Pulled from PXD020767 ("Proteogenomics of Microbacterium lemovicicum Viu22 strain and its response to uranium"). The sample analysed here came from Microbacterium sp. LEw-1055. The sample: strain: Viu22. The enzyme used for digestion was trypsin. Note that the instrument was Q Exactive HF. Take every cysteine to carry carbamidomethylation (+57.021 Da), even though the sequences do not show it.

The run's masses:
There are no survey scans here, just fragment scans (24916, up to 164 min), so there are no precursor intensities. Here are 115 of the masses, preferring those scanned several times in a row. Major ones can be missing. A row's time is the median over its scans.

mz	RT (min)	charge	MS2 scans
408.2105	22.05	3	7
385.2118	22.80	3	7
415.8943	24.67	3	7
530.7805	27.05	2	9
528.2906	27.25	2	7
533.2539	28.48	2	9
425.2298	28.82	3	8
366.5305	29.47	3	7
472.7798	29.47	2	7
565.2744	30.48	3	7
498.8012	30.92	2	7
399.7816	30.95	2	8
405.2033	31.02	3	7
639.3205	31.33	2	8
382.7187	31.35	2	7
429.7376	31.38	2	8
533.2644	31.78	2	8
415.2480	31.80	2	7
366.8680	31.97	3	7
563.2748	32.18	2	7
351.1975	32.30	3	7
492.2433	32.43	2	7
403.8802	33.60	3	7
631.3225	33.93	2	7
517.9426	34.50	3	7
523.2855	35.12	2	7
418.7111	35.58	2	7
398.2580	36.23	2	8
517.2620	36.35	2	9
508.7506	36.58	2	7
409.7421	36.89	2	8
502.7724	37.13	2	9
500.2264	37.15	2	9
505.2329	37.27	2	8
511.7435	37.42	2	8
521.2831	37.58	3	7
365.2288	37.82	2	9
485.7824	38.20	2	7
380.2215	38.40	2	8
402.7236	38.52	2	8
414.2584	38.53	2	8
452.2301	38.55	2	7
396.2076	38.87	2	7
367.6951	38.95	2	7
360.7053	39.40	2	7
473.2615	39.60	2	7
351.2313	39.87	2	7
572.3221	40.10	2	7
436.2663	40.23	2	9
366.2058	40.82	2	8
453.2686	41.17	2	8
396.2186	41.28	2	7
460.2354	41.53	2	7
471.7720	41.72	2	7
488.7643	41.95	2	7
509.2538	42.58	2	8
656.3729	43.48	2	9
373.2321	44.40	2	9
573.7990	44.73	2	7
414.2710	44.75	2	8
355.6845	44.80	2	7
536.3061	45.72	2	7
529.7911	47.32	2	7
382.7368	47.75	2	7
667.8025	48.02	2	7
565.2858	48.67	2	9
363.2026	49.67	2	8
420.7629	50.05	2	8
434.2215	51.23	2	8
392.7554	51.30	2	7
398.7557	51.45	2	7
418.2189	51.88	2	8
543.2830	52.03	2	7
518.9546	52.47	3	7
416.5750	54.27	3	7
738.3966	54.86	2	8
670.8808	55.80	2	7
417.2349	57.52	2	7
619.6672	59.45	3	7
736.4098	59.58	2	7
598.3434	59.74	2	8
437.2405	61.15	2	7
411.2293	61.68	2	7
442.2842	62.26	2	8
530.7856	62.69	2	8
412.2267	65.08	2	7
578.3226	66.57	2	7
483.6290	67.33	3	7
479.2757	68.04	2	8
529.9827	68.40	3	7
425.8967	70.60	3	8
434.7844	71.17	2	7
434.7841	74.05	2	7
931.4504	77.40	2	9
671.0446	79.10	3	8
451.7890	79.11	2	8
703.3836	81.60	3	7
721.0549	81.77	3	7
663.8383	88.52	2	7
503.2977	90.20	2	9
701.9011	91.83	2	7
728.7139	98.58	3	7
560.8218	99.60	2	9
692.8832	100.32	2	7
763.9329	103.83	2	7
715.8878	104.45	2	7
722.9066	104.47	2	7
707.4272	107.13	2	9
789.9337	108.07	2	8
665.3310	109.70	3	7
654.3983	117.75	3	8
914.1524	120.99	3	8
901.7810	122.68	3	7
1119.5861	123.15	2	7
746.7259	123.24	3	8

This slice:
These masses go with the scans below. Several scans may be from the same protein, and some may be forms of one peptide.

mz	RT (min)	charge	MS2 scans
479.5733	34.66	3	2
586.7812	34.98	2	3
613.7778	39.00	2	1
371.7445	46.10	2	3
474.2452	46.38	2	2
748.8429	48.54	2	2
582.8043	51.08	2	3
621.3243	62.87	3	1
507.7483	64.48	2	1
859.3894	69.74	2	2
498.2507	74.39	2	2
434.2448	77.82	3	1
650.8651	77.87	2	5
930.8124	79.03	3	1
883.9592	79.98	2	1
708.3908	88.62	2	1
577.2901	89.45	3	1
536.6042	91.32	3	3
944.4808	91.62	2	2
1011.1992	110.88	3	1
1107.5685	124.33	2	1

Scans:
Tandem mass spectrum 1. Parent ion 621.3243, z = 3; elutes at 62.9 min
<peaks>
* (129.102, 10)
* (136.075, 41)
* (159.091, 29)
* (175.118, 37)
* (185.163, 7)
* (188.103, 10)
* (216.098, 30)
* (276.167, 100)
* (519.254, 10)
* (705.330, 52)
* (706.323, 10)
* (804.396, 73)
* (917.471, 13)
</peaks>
Assignments:
136.075  Y immonium
159.091  W immonium
175.118  y1
188.103  a2
216.098  b2
276.167  y2
519.254  y4
705.330  y5
804.396  y6
917.471  y7
Peptide: NTGKPVYNAIVWQDTR 90%
Protein: Glycerol kinase (glpK, A0A147EXN0, Microbacterium testaceum)

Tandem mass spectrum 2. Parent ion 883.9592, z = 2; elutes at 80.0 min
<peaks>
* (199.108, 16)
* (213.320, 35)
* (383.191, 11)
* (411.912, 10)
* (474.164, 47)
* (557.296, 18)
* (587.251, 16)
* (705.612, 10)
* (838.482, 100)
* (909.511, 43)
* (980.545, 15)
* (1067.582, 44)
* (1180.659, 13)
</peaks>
Assignments:
199.108  int. PT
474.164  int. PTCD
587.251  b5
838.482  y8
909.511  y9
980.545  y10
1067.582  y11
1180.659  y12
Peptide: LPTCDLSAAPPVGALER 90%

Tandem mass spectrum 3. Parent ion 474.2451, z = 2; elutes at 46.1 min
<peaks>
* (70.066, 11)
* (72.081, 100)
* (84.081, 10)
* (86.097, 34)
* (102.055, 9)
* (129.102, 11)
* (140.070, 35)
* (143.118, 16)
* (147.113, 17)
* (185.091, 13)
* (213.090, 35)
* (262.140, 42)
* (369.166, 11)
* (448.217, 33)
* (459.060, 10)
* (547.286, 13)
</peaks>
Assignments:
72.081  V immonium
84.081  K-NH3 immonium
102.055  a1
129.102  y1-H2O
147.113  y1
213.090  b2-H2O
262.140  y2
448.217  y3
547.286  y4
Peptide: ETAVVWDK 99%
Protein: Glycerol kinase (glpK, A0A147EXN0, Microbacterium testaceum)

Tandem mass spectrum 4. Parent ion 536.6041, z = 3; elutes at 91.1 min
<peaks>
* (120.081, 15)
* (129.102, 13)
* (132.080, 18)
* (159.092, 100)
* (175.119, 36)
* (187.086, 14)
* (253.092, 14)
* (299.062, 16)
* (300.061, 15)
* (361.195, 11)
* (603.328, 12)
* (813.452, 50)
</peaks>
Assignments:
159.092  W immonium
175.119  y1
253.092  int. HD
361.195  y2
603.328  y4
813.452  y6
Peptide: AGWVEHDPLEIWR 90%
Protein: Glycerol kinase (glpK, A0A147EXN0, Microbacterium testaceum)

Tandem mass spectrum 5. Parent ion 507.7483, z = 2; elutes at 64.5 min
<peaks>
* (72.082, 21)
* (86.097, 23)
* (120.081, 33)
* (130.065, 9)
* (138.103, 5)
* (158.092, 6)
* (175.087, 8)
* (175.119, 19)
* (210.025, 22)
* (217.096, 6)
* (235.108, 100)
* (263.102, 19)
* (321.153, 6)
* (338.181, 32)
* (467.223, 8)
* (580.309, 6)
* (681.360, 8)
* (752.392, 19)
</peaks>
Assignments:
86.097  L/I immonium
120.081  F immonium
158.092  y1-NH3
175.119  y1
235.108  a2
263.102  b2
321.153  y2-NH3
338.181  y2
467.223  y3
580.309  y4
681.360  y5
752.392  y6
Peptide: DFATIEYR 99%

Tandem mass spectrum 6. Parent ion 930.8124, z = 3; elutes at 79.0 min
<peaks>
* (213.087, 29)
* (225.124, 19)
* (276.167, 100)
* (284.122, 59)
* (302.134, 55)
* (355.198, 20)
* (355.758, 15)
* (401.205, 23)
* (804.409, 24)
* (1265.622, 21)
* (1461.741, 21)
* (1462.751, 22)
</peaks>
Assignments:
213.087  b2-H2O
276.167  y2
284.122  b3-H2O
302.134  b3
401.205  b4
804.409  y6
1265.622  y10
1461.741  y12
1462.751  y12 M+1
Peptide: ETAVVWDKNTGKPVYNAIVWQDTR 90%
Protein: Glycerol kinase (glpK, A0A147EXN0, Microbacterium testaceum)

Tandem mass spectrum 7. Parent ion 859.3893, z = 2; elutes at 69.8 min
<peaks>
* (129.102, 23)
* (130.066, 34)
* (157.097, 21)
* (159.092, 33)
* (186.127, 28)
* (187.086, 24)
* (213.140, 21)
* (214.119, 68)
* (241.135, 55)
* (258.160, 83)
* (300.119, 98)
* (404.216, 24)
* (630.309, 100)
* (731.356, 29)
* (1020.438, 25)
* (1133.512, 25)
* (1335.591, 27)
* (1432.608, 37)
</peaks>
Assignments:
129.102  y1-H2O
159.092  W immonium
258.160  a2
300.119  int. PSD
404.216  y4
630.309  y6
731.356  y7
1020.438  y9
1133.512  y10
1335.591  y12
1432.608  y13
Peptide: WVPSDLCETPEGAEK 99%

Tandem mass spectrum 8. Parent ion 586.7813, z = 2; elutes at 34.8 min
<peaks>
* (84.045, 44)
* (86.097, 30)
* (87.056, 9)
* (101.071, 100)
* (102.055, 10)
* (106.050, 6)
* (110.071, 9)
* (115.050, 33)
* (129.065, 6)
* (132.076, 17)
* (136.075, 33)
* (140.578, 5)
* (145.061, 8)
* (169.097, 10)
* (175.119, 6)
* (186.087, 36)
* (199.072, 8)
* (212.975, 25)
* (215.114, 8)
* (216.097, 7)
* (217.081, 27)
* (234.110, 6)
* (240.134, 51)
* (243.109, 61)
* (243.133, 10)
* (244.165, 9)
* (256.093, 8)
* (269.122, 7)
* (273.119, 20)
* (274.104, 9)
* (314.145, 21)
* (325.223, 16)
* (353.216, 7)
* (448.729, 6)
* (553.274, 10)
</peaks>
Assignments:
84.045  E-H2O immonium
86.097  L/I immonium
87.056  a2
101.071  Q immonium
102.055  E immonium
106.050  y1
115.050  b2
215.114  a3
216.097  y2-H2O
217.081  y2-NH3
234.110  y2
240.134  int. APA
243.109  b3
273.119  y3-H2O
274.104  y3-NH3
314.145  b4
353.216  int. PAAI
553.274  b7
Peptide: GGQAPAAIESGQS 99%

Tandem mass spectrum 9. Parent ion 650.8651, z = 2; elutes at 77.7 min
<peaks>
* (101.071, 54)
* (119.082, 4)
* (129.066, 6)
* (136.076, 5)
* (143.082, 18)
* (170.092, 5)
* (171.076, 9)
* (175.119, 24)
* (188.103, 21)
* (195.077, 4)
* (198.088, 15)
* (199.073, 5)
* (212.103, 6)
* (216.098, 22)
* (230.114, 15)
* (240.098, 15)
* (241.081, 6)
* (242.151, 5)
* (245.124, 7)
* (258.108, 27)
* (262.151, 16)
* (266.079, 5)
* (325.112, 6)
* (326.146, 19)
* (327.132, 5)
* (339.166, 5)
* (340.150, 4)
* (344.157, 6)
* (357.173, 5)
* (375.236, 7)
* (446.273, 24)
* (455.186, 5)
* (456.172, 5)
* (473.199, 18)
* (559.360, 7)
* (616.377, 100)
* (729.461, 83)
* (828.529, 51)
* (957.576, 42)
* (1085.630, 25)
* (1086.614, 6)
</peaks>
Assignments:
101.071  Q immonium
175.119  y1
188.103  a2
198.088  b2-H2O
199.073  b2-NH3
212.103  int. TQ-H2O
216.098  b2
230.114  int. TQ
240.098  int. QE-H2O
242.151  int. GLA
245.124  y2-NH3
258.108  int. QE
262.151  y2
326.146  b3-H2O
327.132  b3-NH3
344.157  b3
375.236  y3
446.273  y4
455.186  b4-H2O
456.172  b4-NH3
473.199  b4
559.360  y5
616.377  y6
729.461  y7
828.529  y8
957.576  y9
1085.630  y10
Peptide: NTQEVIGLALSR 99%
Protein: Glycerol kinase (glpK, A0A147EXN0, Microbacterium testaceum)

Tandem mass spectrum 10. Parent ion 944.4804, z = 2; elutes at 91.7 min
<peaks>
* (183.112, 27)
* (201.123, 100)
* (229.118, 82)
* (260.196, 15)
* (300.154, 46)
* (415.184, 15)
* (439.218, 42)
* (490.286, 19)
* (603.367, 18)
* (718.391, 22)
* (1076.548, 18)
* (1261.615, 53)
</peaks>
Assignments:
201.123  a2
229.118  b2
260.196  y2
300.154  int. LDA
439.218  b4-H2O
490.286  y4
603.367  y5
718.391  y6
1076.548  y10
1261.615  y12
Peptide: EVLDAVNADSGVDLTELK 90%
Protein: Glycerol kinase (glpK, A0A147EXN0, Microbacterium testaceum)

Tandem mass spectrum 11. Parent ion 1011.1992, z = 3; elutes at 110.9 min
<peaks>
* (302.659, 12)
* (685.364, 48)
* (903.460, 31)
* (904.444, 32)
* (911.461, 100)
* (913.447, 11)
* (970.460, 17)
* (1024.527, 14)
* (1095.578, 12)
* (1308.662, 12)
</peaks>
Assignments:
685.364  y7
911.461  y9
970.460  b9
1095.578  y11
1308.662  b13
Peptide: ALIHSEFGDPAAVLAVDEVALPEPGAGEVR as its M+2 isotope 60%

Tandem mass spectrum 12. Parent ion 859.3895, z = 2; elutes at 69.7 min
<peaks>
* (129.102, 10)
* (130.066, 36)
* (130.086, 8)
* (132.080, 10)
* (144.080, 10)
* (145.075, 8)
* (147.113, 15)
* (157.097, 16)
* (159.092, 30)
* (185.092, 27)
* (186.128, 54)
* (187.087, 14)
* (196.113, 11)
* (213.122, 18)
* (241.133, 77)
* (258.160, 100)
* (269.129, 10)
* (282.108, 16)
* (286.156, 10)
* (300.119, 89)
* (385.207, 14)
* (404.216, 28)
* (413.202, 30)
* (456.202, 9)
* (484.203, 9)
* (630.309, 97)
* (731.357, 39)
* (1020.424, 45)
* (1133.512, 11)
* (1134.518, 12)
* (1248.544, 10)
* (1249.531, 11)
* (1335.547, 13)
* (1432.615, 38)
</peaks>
Same precursor as scan 7 and at about the same time. Recurring here: that scan's y4, y6, y7, y9, y10 and y13.
Assignments:
129.102  y1-H2O
130.086  y1-NH3
147.113  y1
157.097  int. PS-CO
159.092  W immonium
185.092  int. PS
258.160  a2
282.108  int. PSD-H2O
286.156  b2
300.119  int. PSD
404.216  y4
413.202  int. PSDL
484.203  int. PEGAE
630.309  y6
731.357  y7
1020.424  y9
1133.512  y10
1134.518  y10 M+1
1248.544  y11
1335.547  y12
1432.615  y13
Peptide: WVPSDLCETPEGAEK 99%

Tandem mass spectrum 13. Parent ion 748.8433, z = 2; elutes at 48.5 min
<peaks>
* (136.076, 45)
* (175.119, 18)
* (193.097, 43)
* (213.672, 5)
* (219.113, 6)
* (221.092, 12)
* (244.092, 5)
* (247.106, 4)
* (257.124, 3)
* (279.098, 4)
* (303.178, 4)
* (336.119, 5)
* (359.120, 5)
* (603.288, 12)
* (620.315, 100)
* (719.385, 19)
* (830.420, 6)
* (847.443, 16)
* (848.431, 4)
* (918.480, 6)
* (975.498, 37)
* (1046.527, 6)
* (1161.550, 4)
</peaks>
Assignments:
136.076  Y immonium
175.119  y1
193.097  a2
221.092  b2
244.092  int. DAG
257.124  int. GAQ
279.098  int. YD
303.178  y2
336.119  b3
359.120  int. DDAG
603.288  y5-NH3
620.315  y5
719.385  y6
830.420  y7-NH3
847.443  y7
918.480  y8
975.498  y9
Peptide: GYDDAGAQVPGYQR 99%

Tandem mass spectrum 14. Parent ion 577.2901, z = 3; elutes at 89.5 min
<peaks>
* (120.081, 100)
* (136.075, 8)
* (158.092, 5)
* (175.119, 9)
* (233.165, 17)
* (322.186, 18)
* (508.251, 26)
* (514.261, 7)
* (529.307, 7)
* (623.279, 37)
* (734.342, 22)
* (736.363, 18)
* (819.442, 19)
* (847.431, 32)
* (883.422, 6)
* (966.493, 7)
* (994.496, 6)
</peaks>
Assignments:
120.081  F immonium
136.075  Y immonium
158.092  y1-NH3
175.119  y1
322.186  y2
508.251  y4
514.261  b4
623.279  y5
734.342  b6
736.363  y6
847.431  b7
883.422  y7
994.496  b8
Peptide: LREDYGLFIDGEFR 99%

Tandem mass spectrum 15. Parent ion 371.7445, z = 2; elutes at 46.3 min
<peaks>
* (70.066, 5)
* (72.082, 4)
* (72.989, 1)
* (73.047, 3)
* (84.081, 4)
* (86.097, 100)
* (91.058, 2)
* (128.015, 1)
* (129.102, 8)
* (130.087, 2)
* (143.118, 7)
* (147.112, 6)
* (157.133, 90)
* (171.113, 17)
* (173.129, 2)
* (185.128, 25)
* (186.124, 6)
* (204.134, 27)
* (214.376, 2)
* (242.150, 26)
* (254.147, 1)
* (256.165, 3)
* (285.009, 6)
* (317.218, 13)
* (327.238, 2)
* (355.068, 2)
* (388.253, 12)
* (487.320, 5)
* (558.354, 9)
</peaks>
Assignments:
72.082  V immonium
84.081  K-NH3 immonium
86.097  L/I immonium
129.102  y1-H2O
130.087  y1-NH3
143.118  int. AV-CO
147.112  y1
157.133  a2
171.113  int. AV
185.128  b2
186.124  y2-H2O
204.134  y2
242.150  int. AVA
256.165  b3
317.218  y3
388.253  y4
487.320  y5
558.354  y6
Peptide: ALAVALGK 99%

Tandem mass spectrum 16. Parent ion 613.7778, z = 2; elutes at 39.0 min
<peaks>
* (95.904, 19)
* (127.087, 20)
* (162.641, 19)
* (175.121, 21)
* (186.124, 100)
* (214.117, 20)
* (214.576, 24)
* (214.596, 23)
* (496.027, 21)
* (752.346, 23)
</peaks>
Assignments:
175.121  y1
186.124  a2
214.117  b2
752.346  y6
Peptide: NVNM[+15.9949]SDEFVR 90%
Protein: a variant or close relative of DUF885 domain-containing protein (DC432_09140, A0A2T7WIQ5, Microbacterium testaceum)

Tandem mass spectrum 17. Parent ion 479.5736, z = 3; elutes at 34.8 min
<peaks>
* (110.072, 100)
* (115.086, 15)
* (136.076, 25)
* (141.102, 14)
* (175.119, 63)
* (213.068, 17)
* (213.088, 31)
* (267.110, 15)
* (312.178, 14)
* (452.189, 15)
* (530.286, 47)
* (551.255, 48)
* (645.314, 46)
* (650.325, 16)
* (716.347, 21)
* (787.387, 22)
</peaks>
Assignments:
110.072  H immonium
175.119  y1
267.110  b2
312.178  y2
452.189  b5
530.286  y4
551.255  b6
645.314  y5
650.325  b7
716.347  y6
787.387  y7
Peptide: HEAGGVVAADAFHR 99%

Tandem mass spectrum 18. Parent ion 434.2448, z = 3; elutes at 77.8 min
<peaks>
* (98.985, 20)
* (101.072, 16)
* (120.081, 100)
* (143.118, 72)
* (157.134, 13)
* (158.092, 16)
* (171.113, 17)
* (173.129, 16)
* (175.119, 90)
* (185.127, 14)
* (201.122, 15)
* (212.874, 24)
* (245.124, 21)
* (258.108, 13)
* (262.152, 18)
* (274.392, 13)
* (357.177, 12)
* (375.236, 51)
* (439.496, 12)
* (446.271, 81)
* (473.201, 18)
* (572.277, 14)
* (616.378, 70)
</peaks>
Same neutral mass as scan 9, in a different charge state and at about the same time. The peaks in common include scan 9's b4, y1, y2, y3, y4 and y6.
Assignments:
101.072  Q immonium
143.118  int. IG-CO
158.092  y1-NH3
171.113  int. IG
173.129  int. LS-CO
175.119  y1
201.122  int. LS
245.124  y2-NH3
258.108  int. QE
262.152  y2
357.177  int. QEV
375.236  y3
446.271  y4
473.201  b4
572.277  b5
616.378  y6
Peptide: NTQEVIGLALSR 99%
Protein: Glycerol kinase (glpK, A0A147EXN0, Microbacterium testaceum)

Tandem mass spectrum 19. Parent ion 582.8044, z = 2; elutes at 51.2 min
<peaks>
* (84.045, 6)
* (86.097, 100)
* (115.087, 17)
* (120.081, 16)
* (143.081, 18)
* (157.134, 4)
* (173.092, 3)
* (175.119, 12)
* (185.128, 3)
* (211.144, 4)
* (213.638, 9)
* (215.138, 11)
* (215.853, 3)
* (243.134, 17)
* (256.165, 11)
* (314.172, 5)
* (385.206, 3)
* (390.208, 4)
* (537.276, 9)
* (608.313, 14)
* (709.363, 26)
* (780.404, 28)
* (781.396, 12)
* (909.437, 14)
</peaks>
Assignments:
84.045  E-H2O immonium
86.097  L/I immonium
115.087  a2
120.081  F immonium
143.081  b2
157.134  int. AL-CO
173.092  int. AT
175.119  y1
185.128  int. AL
215.138  int. LE-CO
243.134  int. LE
256.165  b3
314.172  int. ALE
385.206  b4
390.208  y3
537.276  y4
608.313  y5
709.363  y6
780.404  y7
909.437  y8
Peptide: AALEATAFQSR 99%
Protein: a variant or close relative of Glycerol kinase (glpK, A0A147EXN0, Microbacterium testaceum)

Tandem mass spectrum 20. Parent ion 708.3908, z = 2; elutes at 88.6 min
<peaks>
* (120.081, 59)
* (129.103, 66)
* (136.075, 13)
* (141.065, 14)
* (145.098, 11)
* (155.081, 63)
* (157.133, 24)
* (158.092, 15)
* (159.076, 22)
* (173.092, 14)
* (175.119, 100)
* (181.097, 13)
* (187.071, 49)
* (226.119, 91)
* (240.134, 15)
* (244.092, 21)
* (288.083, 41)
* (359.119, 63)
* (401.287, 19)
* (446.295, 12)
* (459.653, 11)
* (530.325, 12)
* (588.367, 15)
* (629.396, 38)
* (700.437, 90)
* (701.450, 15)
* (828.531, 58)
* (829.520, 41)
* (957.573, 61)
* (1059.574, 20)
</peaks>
Assignments:
129.103  y1-H2O
145.098  a2
155.081  b2-H2O
173.092  b2
226.119  b3-H2O
244.092  int. DAG
359.119  int. DDAG
446.295  y4
588.367  y6
701.450  y7
829.520  y9
1059.574  y11
Peptide: ATALDDAGIAASVLK 90%

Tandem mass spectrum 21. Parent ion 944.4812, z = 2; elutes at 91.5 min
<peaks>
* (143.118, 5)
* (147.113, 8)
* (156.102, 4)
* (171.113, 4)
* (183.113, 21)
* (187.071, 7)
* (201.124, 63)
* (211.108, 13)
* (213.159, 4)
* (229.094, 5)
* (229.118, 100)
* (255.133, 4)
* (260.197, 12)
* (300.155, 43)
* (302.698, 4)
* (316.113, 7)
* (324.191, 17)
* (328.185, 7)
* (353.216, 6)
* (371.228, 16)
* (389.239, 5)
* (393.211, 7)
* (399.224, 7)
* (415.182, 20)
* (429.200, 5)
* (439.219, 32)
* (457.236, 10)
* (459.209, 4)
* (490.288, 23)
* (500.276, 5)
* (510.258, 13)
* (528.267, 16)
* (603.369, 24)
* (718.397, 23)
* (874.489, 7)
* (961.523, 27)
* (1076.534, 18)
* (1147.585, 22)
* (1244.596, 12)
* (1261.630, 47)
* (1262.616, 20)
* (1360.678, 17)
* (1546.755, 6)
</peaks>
Same precursor as scan 10 and at about the same time. The peaks in common include scan 10's b2, y2, y4, y5, y6, y10 and y12.
Assignments:
143.118  int. AV-CO
147.113  y1
171.113  int. AV
187.071  int. DA
201.124  a2
211.108  b2-H2O
213.159  int. VL
229.118  b2
260.197  y2
300.155  int. LDA
324.191  b3-H2O
328.185  int. VLD
371.228  y3-H2O
389.239  y3
399.224  int. VLDA
439.219  b4-H2O
459.209  int. DLTE
490.288  y4
510.258  b5-H2O
528.267  b5
603.369  y5
718.397  y6
874.489  y8
961.523  y9
1076.534  y10
1147.585  y11
1244.596  y12-NH3
1261.630  y12
1360.678  y13
1546.755  y15
Peptide: EVLDAVNADSGVDLTELK 99%
Protein: Glycerol kinase (glpK, A0A147EXN0, Microbacterium testaceum)

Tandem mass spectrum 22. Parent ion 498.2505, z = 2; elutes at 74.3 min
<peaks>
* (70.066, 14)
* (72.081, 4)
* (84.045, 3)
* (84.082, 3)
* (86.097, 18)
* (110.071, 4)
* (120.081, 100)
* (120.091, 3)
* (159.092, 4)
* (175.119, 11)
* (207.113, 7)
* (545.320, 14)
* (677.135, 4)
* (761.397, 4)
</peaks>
Assignments:
86.097  L/I immonium
120.081  F immonium
159.092  W immonium
175.119  y1
207.113  a2
545.320  y4
761.397  y6
Peptide: FSTDAWLR 90%

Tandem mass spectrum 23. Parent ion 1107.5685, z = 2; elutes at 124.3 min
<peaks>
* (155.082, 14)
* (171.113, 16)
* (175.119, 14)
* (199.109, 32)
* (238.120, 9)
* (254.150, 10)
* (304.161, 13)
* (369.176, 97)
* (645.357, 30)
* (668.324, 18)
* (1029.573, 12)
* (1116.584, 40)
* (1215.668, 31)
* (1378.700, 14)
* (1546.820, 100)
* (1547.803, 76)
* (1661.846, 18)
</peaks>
Assignments:
155.082  int. PG
171.113  a2
175.119  y1
199.109  b2
254.150  int. PGV
304.161  y2
369.176  int. PGVD
645.357  y5
668.324  b7
1029.573  y9
1116.584  y10
1215.668  y11
1378.700  y12
1546.820  y14
1661.846  y15
Peptide: TPTPGVDPAYVSGLVDLVEER 99%

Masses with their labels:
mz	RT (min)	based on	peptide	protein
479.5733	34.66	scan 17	HEAGGVVAADAFHR	-
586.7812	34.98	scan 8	GGQAPAAIESGQS	-
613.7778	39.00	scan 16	NVNM[+15.9949]SDEFVR	a variant or close relative of DUF885 domain-containing protein (A0A2T7WIQ5)
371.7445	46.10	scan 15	ALAVALGK	-
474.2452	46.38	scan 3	ETAVVWDK	glpK
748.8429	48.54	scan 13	GYDDAGAQVPGYQR	-
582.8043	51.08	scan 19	AALEATAFQSR	a variant or close relative of glpK
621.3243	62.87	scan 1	NTGKPVYNAIVWQDTR	glpK
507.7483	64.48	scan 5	DFATIEYR	-
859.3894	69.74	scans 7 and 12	WVPSDLCETPEGAEK	-
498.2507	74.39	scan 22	FSTDAWLR	-
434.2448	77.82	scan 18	NTQEVIGLALSR	glpK
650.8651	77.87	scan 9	NTQEVIGLALSR	glpK
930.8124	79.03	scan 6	ETAVVWDKNTGKPVYNAIVWQDTR	glpK
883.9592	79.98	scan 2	LPTCDLSAAPPVGALER	-
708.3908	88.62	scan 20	ATALDDAGIAASVLK	-
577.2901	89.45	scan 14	LREDYGLFIDGEFR	-
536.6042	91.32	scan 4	AGWVEHDPLEIWR	glpK
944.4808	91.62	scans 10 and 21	EVLDAVNADSGVDLTELK	glpK
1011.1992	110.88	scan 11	ALIHSEFGDPAAVLAVDEVALPEPGAGEVR as its M+2 isotope (uncertain)	-
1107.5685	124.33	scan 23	TPTPGVDPAYVSGLVDLVEER	-

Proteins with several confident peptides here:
- Scans 1, 3, 4, 6, 9, 10, 18, 19 and 21: 7 peptides of Glycerol kinase (glpK, A0A147EXN0, Microbacterium testaceum) or of its close relatives.